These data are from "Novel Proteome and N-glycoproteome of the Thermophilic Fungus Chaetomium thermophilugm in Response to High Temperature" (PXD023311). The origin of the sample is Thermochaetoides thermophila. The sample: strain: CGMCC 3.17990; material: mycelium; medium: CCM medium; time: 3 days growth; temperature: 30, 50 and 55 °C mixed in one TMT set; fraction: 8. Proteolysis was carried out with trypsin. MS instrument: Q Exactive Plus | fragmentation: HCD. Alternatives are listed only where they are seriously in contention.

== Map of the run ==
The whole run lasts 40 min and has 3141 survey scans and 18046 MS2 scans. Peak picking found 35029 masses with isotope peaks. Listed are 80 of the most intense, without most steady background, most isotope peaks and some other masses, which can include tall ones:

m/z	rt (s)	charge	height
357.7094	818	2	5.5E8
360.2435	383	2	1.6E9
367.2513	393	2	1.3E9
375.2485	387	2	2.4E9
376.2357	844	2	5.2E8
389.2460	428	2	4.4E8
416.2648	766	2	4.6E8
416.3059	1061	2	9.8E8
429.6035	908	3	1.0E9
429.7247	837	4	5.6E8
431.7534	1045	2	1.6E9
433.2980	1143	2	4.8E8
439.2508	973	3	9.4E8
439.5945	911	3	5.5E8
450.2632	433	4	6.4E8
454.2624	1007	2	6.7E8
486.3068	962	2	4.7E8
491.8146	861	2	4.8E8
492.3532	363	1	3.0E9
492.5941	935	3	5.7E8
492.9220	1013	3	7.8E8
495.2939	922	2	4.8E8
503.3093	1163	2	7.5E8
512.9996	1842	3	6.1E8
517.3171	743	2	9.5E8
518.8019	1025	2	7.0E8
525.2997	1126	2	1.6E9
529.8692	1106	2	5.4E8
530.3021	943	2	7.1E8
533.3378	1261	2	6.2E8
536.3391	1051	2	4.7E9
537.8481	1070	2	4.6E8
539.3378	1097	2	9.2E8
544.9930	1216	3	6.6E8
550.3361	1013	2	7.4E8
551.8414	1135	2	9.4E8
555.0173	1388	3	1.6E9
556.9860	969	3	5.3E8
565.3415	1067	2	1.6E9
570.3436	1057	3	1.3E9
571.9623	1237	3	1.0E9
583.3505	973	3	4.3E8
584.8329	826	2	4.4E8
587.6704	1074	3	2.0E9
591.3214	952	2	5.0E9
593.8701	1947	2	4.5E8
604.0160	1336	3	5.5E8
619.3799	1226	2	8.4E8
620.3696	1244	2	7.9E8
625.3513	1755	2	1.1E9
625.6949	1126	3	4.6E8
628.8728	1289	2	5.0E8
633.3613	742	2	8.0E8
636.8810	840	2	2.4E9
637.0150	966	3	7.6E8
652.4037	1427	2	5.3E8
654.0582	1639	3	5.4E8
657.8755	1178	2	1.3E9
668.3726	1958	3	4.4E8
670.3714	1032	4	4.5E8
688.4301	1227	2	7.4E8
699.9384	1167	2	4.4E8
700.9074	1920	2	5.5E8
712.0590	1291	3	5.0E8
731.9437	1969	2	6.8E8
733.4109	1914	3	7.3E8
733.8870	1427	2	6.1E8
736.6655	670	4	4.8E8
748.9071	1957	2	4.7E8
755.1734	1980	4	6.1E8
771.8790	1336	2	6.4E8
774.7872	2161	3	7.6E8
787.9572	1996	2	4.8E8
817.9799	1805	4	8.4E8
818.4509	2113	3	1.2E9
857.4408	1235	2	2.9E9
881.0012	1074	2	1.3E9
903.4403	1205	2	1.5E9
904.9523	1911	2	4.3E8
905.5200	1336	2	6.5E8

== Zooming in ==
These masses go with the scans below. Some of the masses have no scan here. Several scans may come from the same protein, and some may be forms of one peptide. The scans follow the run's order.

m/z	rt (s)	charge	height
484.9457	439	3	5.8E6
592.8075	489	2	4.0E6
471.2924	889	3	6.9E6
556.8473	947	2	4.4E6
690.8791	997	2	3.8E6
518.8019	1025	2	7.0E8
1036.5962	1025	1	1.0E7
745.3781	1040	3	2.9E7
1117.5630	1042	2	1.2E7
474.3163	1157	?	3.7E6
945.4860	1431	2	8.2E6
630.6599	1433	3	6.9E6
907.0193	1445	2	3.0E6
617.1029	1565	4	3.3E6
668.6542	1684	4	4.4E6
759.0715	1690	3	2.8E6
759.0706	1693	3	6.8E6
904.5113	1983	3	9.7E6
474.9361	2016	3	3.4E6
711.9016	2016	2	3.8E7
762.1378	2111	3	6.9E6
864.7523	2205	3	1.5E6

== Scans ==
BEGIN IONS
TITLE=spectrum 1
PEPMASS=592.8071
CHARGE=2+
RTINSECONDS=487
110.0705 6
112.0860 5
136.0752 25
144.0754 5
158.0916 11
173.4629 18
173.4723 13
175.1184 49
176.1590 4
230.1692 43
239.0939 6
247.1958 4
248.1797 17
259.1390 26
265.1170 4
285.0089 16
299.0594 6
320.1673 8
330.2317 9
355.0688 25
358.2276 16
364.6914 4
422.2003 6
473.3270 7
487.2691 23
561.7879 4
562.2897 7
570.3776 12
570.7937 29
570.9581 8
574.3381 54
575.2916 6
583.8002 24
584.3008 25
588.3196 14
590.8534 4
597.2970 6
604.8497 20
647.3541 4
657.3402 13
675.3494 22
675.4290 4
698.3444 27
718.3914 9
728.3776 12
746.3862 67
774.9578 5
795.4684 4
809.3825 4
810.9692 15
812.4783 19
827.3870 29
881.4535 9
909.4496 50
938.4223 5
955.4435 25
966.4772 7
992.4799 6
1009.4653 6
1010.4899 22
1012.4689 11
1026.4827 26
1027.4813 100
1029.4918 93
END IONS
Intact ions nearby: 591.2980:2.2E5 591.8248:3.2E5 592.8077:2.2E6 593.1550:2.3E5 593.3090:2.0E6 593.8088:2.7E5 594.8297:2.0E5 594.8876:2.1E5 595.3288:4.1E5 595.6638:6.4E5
Match: (tmt)-QETSAYTR 99%
From: Uncharacterized protein (CTHT_0052600, G0SDQ3, Chaetomium thermophilum)
Marked peaks:
746.3862 → b5
909.4496 → b6
175.1184 → y1
230.1692 → tag ion
827.3870 → y7
698.3444 → y6
259.1390 → y2-NH3
584.3008 → p-H2O++ 13C
136.0752 → imm Y
583.8002 → p-H2O++
487.2691 → b2
1010.4899 → b7
675.3494 → b4
358.2276 → b1
588.3196 → b3
657.3402 → b4-H2O
728.3776 → b5-H2O
158.0916 → y1-NH3
881.4535 → a6
718.3914 → a5
330.2317 → a1
422.2003 → y3-NH3
992.4799 → b7-H2O
597.2970 → y5
112.0860 → imm R-NH3
265.1170 → internal YT
647.3541 → a4
809.3825 → y7-H2O

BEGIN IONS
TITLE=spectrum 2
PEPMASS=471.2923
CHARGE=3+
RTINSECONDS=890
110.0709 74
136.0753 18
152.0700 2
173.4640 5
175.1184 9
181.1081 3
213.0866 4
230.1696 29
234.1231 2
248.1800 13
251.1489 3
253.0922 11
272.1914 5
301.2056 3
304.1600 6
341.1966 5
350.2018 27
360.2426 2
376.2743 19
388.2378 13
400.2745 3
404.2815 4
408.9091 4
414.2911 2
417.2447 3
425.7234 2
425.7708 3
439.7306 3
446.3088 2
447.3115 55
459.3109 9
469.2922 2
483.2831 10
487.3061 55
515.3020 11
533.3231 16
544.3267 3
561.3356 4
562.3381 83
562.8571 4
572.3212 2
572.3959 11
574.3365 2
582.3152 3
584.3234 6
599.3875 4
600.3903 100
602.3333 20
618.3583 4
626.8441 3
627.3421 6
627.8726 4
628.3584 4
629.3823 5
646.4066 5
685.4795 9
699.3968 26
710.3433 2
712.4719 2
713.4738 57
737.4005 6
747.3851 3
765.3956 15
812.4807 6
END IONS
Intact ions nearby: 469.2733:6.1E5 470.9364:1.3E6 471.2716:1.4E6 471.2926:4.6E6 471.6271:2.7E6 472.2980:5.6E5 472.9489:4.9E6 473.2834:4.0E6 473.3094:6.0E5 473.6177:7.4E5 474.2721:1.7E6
Match: (tmt)-GTVLLHN(deam)AK(tmt) 99%
From: T-complex protein 1 subunit theta-like protein (CTHT_0026160, G0S6B5, Chaetomium thermophilum)
Marked peaks:
600.3903 → b4
562.3381 → y3
110.0709 → imm H
713.4738 → b5
487.3061 → b3
447.3115 → y2
230.1696 → tag ion
350.2018 → y4++
699.3968 → y4
376.2743 → y1
388.2378 → b2
253.0922 → internal HN(deam)
572.3959 → a4
483.2831 → b7++
685.4795 → a5
459.3109 → a3
812.4807 → y5
251.1489 → internal LH
544.3267 → y3-H2O
425.7708 → b6++
469.2922 → b3-H2O
360.2426 → a2

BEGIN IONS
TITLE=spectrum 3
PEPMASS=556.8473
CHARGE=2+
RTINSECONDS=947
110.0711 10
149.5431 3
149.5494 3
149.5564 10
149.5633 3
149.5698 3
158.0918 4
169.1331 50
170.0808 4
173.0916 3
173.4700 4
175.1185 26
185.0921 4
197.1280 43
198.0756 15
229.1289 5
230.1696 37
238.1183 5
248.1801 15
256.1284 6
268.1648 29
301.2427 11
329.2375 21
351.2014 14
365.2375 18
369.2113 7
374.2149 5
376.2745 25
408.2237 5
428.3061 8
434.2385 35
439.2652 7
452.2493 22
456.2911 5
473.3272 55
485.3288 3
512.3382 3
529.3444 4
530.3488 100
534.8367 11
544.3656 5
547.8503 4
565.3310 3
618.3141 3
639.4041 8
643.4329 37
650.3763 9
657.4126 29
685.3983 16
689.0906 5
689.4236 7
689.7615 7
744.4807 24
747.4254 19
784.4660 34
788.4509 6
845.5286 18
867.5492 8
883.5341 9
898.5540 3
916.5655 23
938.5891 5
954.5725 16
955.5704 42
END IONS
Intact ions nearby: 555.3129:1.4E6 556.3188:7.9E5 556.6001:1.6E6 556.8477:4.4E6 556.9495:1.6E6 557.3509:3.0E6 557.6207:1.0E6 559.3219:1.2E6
Match: (tmt)-VVGATPLAR 90%
From: T-complex protein 1 subunit theta-like protein (CTHT_0026160, G0S6B5, Chaetomium thermophilum)
Marked peaks:
230.1696 → tag ion
784.4660 → y8
657.4126 → b5
175.1185 → y1
329.2375 → b1
685.3983 → y7
301.2427 → a1
639.4041 → b5-H2O
867.5492 → b7
428.3061 → b2
439.2652 → y4-NH3
229.1289 → y2-NH3
938.5891 → b8
456.2911 → y4
158.0918 → y1-NH3
547.8503 → p-H2O++
485.3288 → b3

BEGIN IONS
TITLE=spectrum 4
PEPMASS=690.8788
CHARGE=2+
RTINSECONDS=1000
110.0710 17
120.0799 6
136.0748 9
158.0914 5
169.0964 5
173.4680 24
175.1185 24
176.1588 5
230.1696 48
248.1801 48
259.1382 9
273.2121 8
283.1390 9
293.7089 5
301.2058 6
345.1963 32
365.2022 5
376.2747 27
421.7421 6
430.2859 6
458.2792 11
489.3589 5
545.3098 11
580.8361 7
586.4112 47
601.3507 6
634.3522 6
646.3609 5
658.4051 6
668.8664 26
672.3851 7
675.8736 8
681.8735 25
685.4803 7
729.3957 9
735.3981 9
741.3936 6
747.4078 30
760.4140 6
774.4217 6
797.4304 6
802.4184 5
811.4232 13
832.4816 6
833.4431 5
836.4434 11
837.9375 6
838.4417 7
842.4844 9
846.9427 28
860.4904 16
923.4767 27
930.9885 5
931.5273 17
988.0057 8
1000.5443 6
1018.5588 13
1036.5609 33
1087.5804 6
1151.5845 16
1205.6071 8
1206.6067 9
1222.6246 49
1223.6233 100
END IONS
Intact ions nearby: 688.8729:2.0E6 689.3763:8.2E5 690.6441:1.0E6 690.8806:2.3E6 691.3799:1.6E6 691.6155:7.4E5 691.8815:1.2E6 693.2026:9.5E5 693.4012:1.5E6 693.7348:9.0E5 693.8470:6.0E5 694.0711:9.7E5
Match: (tmt)-DLSTTIASSTR 99%
From: Uncharacterized protein (CTHT_0029750, G0S8G0, Chaetomium thermophilum)
Marked peaks:
230.1696 → tag ion
1036.5609 → y10
345.1963 → b1
747.4078 → b5
923.4767 → y9
681.8735 → p-H2O++
175.1185 → y1
931.5273 → b7
860.4904 → b6
1018.5588 → b8
836.4434 → y8
458.2792 → b2
545.3098 → b3
729.3957 → b5-H2O
259.1382 → y2-NH3
735.3981 → y7
842.4844 → b6-H2O
634.3522 → y6
1000.5443 → b8-H2O
1087.5804 → b9-H2O
430.2859 → a2
646.3609 → b4
158.0914 → y1-NH3

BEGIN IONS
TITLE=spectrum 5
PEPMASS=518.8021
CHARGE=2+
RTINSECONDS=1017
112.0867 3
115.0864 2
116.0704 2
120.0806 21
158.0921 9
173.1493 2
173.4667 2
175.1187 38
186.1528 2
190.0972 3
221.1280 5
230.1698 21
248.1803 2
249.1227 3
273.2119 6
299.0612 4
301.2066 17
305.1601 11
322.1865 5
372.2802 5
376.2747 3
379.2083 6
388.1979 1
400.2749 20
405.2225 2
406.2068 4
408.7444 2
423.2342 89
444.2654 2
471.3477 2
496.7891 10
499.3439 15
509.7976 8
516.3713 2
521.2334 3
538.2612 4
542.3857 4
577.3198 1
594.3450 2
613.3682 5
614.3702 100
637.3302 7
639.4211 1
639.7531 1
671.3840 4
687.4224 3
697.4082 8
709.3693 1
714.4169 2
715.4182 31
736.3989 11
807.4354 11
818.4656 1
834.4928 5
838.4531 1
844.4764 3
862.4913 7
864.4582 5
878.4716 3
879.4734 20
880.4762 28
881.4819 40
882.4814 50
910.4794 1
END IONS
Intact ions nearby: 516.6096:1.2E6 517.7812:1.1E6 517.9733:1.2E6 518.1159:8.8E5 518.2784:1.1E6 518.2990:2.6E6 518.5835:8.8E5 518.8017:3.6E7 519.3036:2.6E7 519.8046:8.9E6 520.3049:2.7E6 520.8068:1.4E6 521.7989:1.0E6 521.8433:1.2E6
Match: (tmt)-AVVDTFR 99%
From: Glucoamylase (CTHT_0020730, G0S3E5, Chaetomium thermophilum)
Marked peaks:
614.3702 → b4
423.2342 → y3
175.1187 → y1
715.4182 → b5
230.1698 → tag ion
120.0806 → imm F
400.2749 → b2
301.2066 → b1
499.3439 → b3
736.3989 → y6
305.1601 → y2-NH3
158.0921 → y1-NH3
697.4082 → b5-H2O
509.7976 → p-H2O++
862.4913 → b6
637.3302 → y5
273.2119 → a1
834.4928 → a6
372.2802 → a2
322.1865 → y2
221.1280 → internal TF-CO
538.2612 → y4
406.2068 → y3-NH3
687.4224 → a5
521.2334 → y4-NH3
112.0867 → imm R-NH3
249.1227 → internal TF
844.4764 → b6-H2O
405.2225 → y3-H2O
471.3477 → a3

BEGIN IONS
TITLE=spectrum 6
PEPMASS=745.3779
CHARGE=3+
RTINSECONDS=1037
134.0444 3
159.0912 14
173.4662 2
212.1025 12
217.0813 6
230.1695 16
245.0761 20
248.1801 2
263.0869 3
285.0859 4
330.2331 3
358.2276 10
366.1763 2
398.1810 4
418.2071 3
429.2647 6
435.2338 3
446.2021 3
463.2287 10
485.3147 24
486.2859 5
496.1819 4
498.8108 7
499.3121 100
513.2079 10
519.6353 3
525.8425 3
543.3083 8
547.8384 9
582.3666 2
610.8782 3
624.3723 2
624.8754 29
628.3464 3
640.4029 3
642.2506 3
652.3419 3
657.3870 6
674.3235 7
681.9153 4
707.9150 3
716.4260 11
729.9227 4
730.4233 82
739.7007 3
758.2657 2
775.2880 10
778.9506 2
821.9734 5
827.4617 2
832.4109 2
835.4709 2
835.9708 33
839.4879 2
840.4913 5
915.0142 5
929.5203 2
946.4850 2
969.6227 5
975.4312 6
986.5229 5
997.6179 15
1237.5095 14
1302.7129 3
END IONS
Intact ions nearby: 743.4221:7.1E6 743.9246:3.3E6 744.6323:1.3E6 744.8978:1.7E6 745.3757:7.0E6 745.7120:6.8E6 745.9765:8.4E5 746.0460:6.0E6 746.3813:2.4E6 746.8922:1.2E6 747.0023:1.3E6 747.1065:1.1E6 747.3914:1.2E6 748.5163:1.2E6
Match: (tmt)-QAGGPK(tmt)PPGPNPNWDED 99%
From: T-complex protein 1 subunit theta-like protein (CTHT_0026160, G0S6B5, Chaetomium thermophilum)
Marked peaks:
499.3121 → b6++
730.4233 → b11++
835.9708 → b13++
624.8754 → b9++
245.0761 → y2-H2O
230.1695 → tag ion
997.6179 → b6
159.0912 → imm W
1237.5095 → y11
212.1025 → internal PN
775.2880 → y6
463.2287 → internal PPGPN
513.2079 → internal PNWD
358.2276 → b1
547.8384 → b7++
543.3083 → b4
429.2647 → b2
986.5229 → b15++
969.6227 → a6
486.2859 → b3
398.1810 → internal PNW
134.0444 → y1
739.7007 → p-NH3+++
642.2506 → internal PNWDE
330.2331 → a1
263.0869 → y2
778.9506 → b12++
827.4617 → b13-NH3++
366.1763 → internal PGPN
758.2657 → y6-NH3

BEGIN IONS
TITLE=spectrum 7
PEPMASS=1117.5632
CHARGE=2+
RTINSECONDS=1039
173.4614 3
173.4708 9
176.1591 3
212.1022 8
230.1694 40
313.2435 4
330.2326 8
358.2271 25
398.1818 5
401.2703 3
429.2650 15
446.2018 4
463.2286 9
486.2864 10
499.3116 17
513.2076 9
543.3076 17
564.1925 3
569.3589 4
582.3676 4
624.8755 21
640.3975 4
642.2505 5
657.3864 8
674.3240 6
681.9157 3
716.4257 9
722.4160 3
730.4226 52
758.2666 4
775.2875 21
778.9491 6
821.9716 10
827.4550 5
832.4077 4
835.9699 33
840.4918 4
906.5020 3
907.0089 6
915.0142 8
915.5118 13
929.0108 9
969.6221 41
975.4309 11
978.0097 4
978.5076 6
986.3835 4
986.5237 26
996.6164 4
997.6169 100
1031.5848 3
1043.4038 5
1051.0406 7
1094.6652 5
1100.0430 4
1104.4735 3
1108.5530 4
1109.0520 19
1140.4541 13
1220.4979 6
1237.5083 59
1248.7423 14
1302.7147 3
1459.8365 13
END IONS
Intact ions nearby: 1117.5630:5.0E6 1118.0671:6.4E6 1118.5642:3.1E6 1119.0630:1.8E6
The same neutral mass as scan 6, in a different charge state and at about the same time. Shared peaks include that scan's b6, b9++, b11++, b12++, b13++, b15++, y6 and y11.
Match: (tmt)-QAGGPK(tmt)PPGPNPNWDED 99%
From: T-complex protein 1 subunit theta-like protein (CTHT_0026160, G0S6B5, Chaetomium thermophilum)
Marked peaks:
997.6169 → b6
1237.5083 → y11
730.4226 → b11++
969.6221 → a6
230.1694 → tag ion
835.9699 → b13++
986.5237 → b15++
358.2271 → b1
775.2875 → y6
624.8755 → b9++
1109.0520 → p-NH3++
543.3076 → b4
429.2650 → b2
1248.7423 → b9
1459.8365 → b11
1140.4541 → y10
486.2864 → b3
929.0108 → b14++
513.2076 → internal PNWD
463.2286 → internal PPGPN
212.1022 → internal PN
330.2326 → a1
1051.0406 → b16++
778.9491 → b12++
978.5076 → b15-NH3++ 13C
398.1818 → internal PNW
1094.6652 → b7
827.4550 → b13-NH3++
1043.4038 → y9
642.2505 → internal PNWDE
986.3835 → y8
758.2666 → y6-NH3
569.3589 → internal GGPK(tmt)
1108.5530 → p-H2O++
978.0097 → b15-NH3++
564.1925 → y4
401.2703 → a2

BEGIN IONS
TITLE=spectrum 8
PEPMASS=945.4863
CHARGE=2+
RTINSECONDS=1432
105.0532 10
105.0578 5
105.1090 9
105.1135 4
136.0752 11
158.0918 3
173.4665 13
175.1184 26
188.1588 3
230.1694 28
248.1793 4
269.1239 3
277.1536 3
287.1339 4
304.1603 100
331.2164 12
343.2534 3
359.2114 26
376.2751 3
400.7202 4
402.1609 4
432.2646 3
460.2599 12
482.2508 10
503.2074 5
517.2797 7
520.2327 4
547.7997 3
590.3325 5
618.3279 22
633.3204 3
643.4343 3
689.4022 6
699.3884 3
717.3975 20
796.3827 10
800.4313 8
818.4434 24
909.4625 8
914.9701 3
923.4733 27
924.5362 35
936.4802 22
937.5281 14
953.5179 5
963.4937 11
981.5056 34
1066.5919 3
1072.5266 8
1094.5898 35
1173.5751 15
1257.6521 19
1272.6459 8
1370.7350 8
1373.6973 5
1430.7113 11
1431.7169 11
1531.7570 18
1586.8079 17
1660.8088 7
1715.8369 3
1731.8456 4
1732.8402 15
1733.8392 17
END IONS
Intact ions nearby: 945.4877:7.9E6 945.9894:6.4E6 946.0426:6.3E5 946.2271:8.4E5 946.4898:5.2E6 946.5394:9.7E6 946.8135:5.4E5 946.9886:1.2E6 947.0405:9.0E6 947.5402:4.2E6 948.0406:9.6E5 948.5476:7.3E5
Match: (tmt)-ETGTVTYIYITDER 99%
From: Nudix hydrolase domain-containing protein (CTHT_0033940, G0S626, Chaetomium thermophilum)
Marked peaks:
304.1603 → y2
1094.5898 → b8
981.5056 → b7
230.1694 → tag ion
175.1184 → y1
359.2114 → b1
818.4434 → b6
936.4802 → p-H2O++
618.3279 → b4
717.3975 → b5
1257.6521 → b9
1531.7570 → y13
1586.8079 → b12
1173.5751 → y9
331.2164 → a1
460.2599 → b2
136.0752 → imm Y
1431.7169 → y12 13C
1430.7113 → y12
963.4937 → b7-H2O
796.3827 → y6
1072.5266 → y8
1272.6459 → y10
1370.7350 → b10
909.4625 → y7
800.4313 → b6-H2O
517.2797 → b3
689.4022 → a5
1373.6973 → y11
590.3325 → a4
503.2074 → y4-NH3
520.2327 → y4
287.1339 → y2-NH3
402.1609 → y3-NH3
633.3204 → y5
432.2646 → a2
1715.8369 → b13
1066.5919 → a8
699.3884 → b5-H2O
158.0918 → y1-NH3
277.1536 → internal YI

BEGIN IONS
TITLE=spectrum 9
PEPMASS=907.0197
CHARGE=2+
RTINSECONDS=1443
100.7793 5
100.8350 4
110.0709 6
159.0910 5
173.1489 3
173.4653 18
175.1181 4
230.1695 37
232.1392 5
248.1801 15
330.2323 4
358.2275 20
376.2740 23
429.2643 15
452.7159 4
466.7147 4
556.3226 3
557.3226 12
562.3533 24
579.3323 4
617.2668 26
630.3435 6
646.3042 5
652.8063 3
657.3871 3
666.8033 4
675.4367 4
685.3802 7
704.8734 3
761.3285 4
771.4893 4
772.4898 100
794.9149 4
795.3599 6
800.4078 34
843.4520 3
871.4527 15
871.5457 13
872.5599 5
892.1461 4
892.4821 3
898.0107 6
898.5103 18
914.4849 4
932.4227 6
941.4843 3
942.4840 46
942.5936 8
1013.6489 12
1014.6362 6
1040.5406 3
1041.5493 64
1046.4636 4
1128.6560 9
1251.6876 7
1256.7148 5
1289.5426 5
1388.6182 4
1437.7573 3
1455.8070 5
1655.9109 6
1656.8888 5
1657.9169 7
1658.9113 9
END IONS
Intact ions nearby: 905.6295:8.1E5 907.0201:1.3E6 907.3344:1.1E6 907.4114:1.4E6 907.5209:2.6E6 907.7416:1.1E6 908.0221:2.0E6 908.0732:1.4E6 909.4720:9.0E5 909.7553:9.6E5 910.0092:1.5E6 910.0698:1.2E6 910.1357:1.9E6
Match: (tmt)-QAQQDAAVPLWK(tmt) 99%
From: Putative recessive suppressor of secretory protein (CTHT_0073800, G0SHY3, Chaetomium thermophilum)
Marked peaks:
772.4898 → y4
1041.5493 → b8
942.4840 → b7
230.1695 → tag ion
800.4078 → b5
562.3533 → y2
376.2740 → y1
358.2275 → b1
898.5103 → p-NH3++
429.2643 → b2
557.3226 → b3
1128.6560 → y8
942.5936 → y6
1251.6876 → b10
685.3802 → b4
898.0107 → p-H2O++
159.0910 → imm W
1455.8070 → y11
1256.7148 → y9
330.2323 → a1
914.4849 → a7
675.4367 → y3
1437.7573 → b11
657.3871 → a4
556.3226 → y8-NH3++

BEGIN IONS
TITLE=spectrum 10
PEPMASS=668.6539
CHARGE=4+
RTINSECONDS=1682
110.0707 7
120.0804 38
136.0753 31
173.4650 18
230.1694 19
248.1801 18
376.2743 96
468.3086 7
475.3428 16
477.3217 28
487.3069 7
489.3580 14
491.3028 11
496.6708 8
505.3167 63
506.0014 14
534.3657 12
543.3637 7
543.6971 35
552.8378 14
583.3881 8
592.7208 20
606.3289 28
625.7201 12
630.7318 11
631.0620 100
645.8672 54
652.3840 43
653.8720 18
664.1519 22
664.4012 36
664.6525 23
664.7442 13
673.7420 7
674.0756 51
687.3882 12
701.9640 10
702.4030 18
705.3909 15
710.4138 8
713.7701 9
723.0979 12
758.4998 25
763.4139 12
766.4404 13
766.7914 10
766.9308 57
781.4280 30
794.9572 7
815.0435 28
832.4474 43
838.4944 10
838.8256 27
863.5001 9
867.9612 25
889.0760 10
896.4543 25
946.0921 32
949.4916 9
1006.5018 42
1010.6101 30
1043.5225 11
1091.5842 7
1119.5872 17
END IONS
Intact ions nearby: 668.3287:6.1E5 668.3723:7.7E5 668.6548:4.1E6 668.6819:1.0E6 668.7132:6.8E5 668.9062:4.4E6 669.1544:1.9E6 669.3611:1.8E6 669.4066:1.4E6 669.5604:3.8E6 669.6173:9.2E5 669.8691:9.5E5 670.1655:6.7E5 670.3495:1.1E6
Match: unidentified

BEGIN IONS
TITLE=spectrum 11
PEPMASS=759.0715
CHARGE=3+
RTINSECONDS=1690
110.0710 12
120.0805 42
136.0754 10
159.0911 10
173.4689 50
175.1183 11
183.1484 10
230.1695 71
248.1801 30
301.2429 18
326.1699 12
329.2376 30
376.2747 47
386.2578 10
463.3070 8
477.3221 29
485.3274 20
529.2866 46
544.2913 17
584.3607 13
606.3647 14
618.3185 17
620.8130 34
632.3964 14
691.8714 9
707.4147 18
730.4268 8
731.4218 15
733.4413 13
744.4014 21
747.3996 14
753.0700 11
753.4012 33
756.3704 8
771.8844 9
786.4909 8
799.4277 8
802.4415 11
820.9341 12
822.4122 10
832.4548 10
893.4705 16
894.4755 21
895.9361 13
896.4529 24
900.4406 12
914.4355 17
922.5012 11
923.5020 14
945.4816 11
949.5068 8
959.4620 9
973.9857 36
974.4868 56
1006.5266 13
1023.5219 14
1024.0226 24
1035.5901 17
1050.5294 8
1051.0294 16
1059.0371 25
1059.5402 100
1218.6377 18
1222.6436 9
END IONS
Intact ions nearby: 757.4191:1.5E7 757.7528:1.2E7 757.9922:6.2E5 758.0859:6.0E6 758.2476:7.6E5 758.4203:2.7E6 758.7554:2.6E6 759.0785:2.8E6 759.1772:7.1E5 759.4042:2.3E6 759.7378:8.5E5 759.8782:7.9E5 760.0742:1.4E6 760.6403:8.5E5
Match: (tmt)-VGVFTC(cam)PIDISQTETK(tmt) plus a sodium ion in place of a proton (+21.982 Da), site not determined 90%
From: T-complex protein 1 subunit theta-like protein (CTHT_0026160, G0S6B5, Chaetomium thermophilum)
Marked peaks:
230.1695 → tag ion
974.4868 → y15++ 13C
376.2747 → y1
120.0805 → imm F
973.9857 → y15++
753.4012 → p-NH3+++
329.2376 → b1
477.3221 → y2
485.3274 → b3
301.2429 → a1
707.4147 → y4
1035.5901 → y7
893.4705 → b6
632.3964 → b4
606.3647 → y3
895.9361 → y13++
733.4413 → b5
945.4816 → y14++
922.5012 → y6
753.0700 → p-H2O+++
386.2578 → b2
822.4122 → y12++
771.8844 → y11++
691.8714 → y10++

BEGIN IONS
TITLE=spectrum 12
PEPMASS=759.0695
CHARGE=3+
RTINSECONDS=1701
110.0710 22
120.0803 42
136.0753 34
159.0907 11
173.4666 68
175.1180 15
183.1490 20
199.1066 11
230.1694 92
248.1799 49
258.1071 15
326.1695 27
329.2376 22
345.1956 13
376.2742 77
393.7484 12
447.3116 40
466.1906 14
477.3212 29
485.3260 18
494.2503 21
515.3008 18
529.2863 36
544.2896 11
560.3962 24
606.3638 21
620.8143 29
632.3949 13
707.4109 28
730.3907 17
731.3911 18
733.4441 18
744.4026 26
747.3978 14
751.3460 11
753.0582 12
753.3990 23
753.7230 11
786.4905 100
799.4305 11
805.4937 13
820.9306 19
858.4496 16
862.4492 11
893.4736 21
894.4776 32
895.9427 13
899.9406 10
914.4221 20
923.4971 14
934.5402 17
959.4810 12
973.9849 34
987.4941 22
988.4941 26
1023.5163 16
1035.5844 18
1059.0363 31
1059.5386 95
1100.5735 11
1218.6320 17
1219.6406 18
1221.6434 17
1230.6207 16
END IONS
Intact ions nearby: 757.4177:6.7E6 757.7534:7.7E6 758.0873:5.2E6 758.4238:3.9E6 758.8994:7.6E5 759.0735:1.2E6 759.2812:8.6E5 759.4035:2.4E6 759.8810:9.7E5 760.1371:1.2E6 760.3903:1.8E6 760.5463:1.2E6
The same precursor as scan 11 and at about the same time. Recurring here: that scan's b6, y1, y2, y3, y4, y7, y13++ and y15++.
Match: (tmt)-VGVFTC(cam)PIDISQTETK(tmt), carrying a sodium ion in place of a proton (+21.982 Da) at an undetermined site 90%
From: T-complex protein 1 subunit theta-like protein (CTHT_0026160, G0S6B5, Chaetomium thermophilum)
Marked peaks:
230.1694 → tag ion
376.2742 → y1
120.0803 → imm F
973.9849 → y15++
477.3212 → y2
707.4109 → y4
753.3990 → p-NH3+++
329.2376 → b1
893.4736 → b6
606.3638 → y3
1035.5844 → y7
733.4441 → b5
485.3260 → b3
466.1906 → internal D(na)ISQ
632.3949 → b4
895.9427 → y13++

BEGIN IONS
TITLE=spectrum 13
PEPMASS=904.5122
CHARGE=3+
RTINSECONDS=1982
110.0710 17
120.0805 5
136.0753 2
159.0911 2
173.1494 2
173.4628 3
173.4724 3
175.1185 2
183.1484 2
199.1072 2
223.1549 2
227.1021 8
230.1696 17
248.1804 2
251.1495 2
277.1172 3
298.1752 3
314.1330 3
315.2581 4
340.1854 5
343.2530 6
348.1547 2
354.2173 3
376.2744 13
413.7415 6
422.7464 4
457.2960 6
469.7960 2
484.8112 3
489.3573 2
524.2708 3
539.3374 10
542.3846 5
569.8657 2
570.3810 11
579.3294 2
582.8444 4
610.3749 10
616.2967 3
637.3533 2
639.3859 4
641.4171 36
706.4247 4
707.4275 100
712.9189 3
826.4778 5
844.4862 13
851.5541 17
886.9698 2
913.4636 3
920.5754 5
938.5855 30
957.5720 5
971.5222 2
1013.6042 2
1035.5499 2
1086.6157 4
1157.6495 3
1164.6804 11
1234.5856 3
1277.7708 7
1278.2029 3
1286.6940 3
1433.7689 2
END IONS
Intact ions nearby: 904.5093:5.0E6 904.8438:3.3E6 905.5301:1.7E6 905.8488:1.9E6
Match: (tmt)-INIAPISPELFEAELHPAYK(tmt) at M+1 99%
From: Senescence domain-containing protein (CTHT_0037910, G0S883, Chaetomium thermophilum)
Marked peaks:
707.4275 → y4
641.4171 → b4
938.5855 → b7
110.0710 → imm H
851.5541 → b6
230.1696 → tag ion
376.2744 → y1
844.4862 → y5
1164.6804 → b9
570.3810 → b3
539.3374 → y2
610.3749 → y3
227.1021 → internal PE
1277.7708 → b10
343.2530 → b1
457.2960 → b2
120.0805 → imm F
542.3846 → a3
920.5754 → b7-H2O
957.5720 → y6
340.1854 → internal PEL
422.7464 → y5++
1086.6157 → y7
315.2581 → a1
1157.6495 → y8
616.2967 → internal PELFE
524.2708 → internal PISPE
298.1752 → internal PIS
314.1330 → internal SPE
354.2173 → y4++
1286.6940 → y9
277.1172 → internal FE
886.9698 → y13++
251.1495 → internal LH
1035.5499 → y16++
348.1547 → internal FEA
637.3533 → internal PISPEL
199.1072 → internal PE-CO
223.1549 → internal LH-CO
1433.7689 → y10
136.0753 → imm Y
579.3294 → y8++

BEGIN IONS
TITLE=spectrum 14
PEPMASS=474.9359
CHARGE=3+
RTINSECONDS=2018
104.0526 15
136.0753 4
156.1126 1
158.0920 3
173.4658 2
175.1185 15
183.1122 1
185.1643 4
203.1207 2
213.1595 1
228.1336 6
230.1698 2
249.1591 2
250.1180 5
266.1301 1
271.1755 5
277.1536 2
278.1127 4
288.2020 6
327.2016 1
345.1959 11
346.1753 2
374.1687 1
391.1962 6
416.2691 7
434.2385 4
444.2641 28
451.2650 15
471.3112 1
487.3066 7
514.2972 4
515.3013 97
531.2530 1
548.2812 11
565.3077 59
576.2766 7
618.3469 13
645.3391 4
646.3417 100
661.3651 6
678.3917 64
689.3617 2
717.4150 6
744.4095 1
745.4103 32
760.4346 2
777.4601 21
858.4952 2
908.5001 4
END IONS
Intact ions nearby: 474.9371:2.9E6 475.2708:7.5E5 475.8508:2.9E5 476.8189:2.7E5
Match: (tmt)-DVAMVLNYLR 99%
From: Small ribosomal subunit protein uS7m (CTHT_0042390, G0SAI3, Chaetomium thermophilum)
Marked peaks:
646.3417 → b4
515.3013 → b3
678.3917 → y5
565.3077 → y4
745.4103 → b5
444.2641 → b2
777.4601 → y6
175.1185 → y1
451.2650 → y3
104.0526 → imm M
618.3469 → a4
548.2812 → y4-NH3
345.1959 → b1
416.2691 → a2
487.3066 → a3
228.1336 → internal LN
288.2020 → y2
661.3651 → y5-NH3
717.4150 → a5
391.1962 → internal LNY
271.1755 → y2-NH3
250.1180 → internal NY-CO
908.5001 → y7
278.1127 → internal NY
136.0753 → imm Y
434.2385 → y3-NH3
185.1643 → internal VL-CO
158.0920 → y1-NH3
249.1591 → internal YL-CO
858.4952 → b6
760.4346 → y6-NH3
230.1698 → tag ion
277.1536 → internal YL
213.1595 → internal VL
327.2016 → internal VLN

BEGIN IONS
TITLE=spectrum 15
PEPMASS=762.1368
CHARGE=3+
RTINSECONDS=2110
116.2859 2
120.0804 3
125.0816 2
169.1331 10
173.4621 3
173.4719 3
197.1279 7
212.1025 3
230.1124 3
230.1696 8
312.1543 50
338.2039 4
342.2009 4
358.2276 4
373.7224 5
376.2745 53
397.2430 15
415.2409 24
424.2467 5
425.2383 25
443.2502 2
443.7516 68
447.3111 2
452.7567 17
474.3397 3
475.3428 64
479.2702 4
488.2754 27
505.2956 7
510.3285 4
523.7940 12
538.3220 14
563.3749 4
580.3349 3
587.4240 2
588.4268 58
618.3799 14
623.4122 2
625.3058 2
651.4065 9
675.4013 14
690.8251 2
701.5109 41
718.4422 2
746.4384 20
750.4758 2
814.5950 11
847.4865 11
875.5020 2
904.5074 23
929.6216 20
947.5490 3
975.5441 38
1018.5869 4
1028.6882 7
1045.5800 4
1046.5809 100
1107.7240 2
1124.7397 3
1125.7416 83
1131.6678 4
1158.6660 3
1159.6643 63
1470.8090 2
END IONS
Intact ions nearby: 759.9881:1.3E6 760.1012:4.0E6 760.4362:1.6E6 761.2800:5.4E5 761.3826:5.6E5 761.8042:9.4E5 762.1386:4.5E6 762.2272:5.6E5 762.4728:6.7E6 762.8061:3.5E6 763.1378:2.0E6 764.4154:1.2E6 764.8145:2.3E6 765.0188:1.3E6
Match: (tmt)-QFLGATGAAIPVDILLVK(tmt) 99%
From: Ribonucleases P/MRP subunit Pop8-like domain-containing protein (CTHT_0028170, G0S7H6, Chaetomium thermophilum)
Marked peaks:
1046.5809 → b9
1125.7416 → y8
475.3428 → y2
1159.6643 → b10
588.4268 → y3
376.2745 → y1
312.1543 → internal PVD
701.5109 → y4
975.5441 → b8
425.2383 → internal IPVD
904.5074 → b7
929.6216 → y6
746.4384 → b5
538.3220 → internal PVDIL
675.4013 → b4
618.3799 → b3
814.5950 → y5
847.4865 → b6
169.1331 → internal PV-CO
651.4065 → internal PVDILL
230.1696 → tag ion
505.2956 → b2
197.1279 → internal PV
1028.6882 → y7
1131.6678 → a10
1018.5869 → a9
342.2009 → internal DIL
358.2276 → b1
563.3749 → y8++
212.1025 → internal GAT-H2O
120.0804 → imm F
947.5490 → a8
230.1124 → internal GAT
1470.8090 → b13
718.4422 → a5
1107.7240 → y8-H2O

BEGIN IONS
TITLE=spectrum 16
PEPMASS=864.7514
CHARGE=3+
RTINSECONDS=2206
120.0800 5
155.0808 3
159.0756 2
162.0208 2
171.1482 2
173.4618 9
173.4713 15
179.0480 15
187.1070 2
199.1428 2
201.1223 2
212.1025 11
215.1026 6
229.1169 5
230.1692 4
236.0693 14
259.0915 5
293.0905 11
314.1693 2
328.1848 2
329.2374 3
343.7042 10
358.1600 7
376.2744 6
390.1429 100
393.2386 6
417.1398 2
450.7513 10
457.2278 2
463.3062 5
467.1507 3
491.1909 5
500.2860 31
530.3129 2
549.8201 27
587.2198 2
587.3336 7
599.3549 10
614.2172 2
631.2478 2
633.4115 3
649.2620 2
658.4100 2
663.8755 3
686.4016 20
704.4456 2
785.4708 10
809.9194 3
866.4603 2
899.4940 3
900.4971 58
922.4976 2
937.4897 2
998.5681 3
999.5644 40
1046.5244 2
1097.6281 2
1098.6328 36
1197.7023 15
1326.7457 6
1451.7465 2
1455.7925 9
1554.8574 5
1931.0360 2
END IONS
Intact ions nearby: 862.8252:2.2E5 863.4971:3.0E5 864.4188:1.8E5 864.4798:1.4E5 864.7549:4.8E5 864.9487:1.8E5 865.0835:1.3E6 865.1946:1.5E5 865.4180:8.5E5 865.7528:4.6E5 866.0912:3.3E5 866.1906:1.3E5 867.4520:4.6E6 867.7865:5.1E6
Match: (tmt)-VGGSGVVDVVVEEVFNGDGGTPGGC(cam) 99%
From: Glucoamylase (CTHT_0020730, G0S3E5, Chaetomium thermophilum)
Marked peaks:
390.1429 → y4
900.4971 → b8
999.5644 → b9
1098.6328 → b10
686.4016 → b6
1197.7023 → b11
179.0480 → y1
236.0693 → y2
293.0905 → y3
212.1025 → internal PGG
785.4708 → b7
1455.7925 → b13
587.3336 → b5
358.1600 → internal VEE
1326.7457 → b12
215.1026 → internal VD
259.0915 → internal EE
491.1909 → y5
1554.8574 → b14
120.0800 → imm F
229.1169 → internal VE
230.1692 → tag ion
155.0808 → internal PG
329.2374 → b1
199.1428 → internal VV
457.2278 → internal VVEE
328.1848 → internal VVE
530.3129 → b4
658.4100 → a6
314.1693 → internal VVD
187.1070 → internal VD-CO
587.2198 → y7-H2O
171.1482 → internal VV-CO
201.1223 → internal VE-CO
159.0756 → internal GT

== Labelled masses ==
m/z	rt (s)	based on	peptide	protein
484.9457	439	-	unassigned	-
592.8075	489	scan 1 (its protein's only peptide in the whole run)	(tmt)-QETSAYTR	Uncharacterized protein (G0SDQ3) (rests on one peptide)
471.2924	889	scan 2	(tmt)-GTVLLHN(deam)AK(tmt)	T-complex protein 1 subunit theta-like protein (G0S6B5)
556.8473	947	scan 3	(tmt)-VVGATPLAR	T-complex protein 1 subunit theta-like protein (G0S6B5)
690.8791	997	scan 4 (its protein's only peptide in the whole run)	(tmt)-DLSTTIASSTR	Uncharacterized protein (G0S8G0) (rests on one peptide)
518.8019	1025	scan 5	(tmt)-AVVDTFR	Glucoamylase (G0S3E5)
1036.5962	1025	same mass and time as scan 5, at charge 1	(tmt)-AVVDTFR	Glucoamylase (G0S3E5)
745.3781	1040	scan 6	(tmt)-QAGGPK(tmt)PPGPNPNWDED	T-complex protein 1 subunit theta-like protein (G0S6B5)
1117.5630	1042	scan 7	(tmt)-QAGGPK(tmt)PPGPNPNWDED	T-complex protein 1 subunit theta-like protein (G0S6B5)
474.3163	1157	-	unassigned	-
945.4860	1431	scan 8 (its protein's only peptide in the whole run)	(tmt)-ETGTVTYIYITDER	Nudix hydrolase domain-containing protein (G0S626) (rests on one peptide)
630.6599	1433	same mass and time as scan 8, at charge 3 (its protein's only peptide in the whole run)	(tmt)-ETGTVTYIYITDER	Nudix hydrolase domain-containing protein (G0S626) (rests on one peptide)
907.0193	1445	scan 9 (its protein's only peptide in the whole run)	(tmt)-QAQQDAAVPLWK(tmt)	Putative recessive suppressor of secretory protein (G0SHY3) (rests on one peptide)
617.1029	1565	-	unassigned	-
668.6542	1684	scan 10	unassigned	-
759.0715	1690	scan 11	(tmt)-VGVFTC(cam)PIDISQTETK(tmt) plus a sodium ion in place of a proton (+21.982 Da), site not determined	T-complex protein 1 subunit theta-like protein (G0S6B5)
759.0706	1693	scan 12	(tmt)-VGVFTC(cam)PIDISQTETK(tmt) + a sodium ion in place of a proton (+21.982 Da) (site open)	T-complex protein 1 subunit theta-like protein (G0S6B5)
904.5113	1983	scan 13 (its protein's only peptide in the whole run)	(tmt)-INIAPISPELFEAELHPAYK(tmt) at M+1	Senescence domain-containing protein (G0S883) (rests on one peptide)
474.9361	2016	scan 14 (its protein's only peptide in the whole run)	(tmt)-DVAMVLNYLR	Small ribosomal subunit protein uS7m (G0SAI3) (rests on one peptide)
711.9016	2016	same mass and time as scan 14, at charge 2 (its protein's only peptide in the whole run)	(tmt)-DVAMVLNYLR	Small ribosomal subunit protein uS7m (G0SAI3) (rests on one peptide)
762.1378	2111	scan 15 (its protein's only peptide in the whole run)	(tmt)-QFLGATGAAIPVDILLVK(tmt)	Ribonucleases P/MRP subunit Pop8-like domain-containing protein (G0S7H6) (rests on one peptide)
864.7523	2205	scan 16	(tmt)-VGGSGVVDVVVEEVFNGDGGTPGGC(cam)	Glucoamylase (G0S3E5)

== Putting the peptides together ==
- Scans 2, 3, 6, 7, 11 and 12: 4 peptides of T-complex protein 1 subunit theta-like protein (CTHT_0026160, G0S6B5, Chaetomium thermophilum). These scans cover residues 239-263, 327-335 and 531-547 of its 547 residues.
- Scans 5 and 16: 2 peptides of Glucoamylase (CTHT_0020730, G0S3E5, Chaetomium thermophilum). These scans cover residues 344-350 and 639-663 of its 663 residues.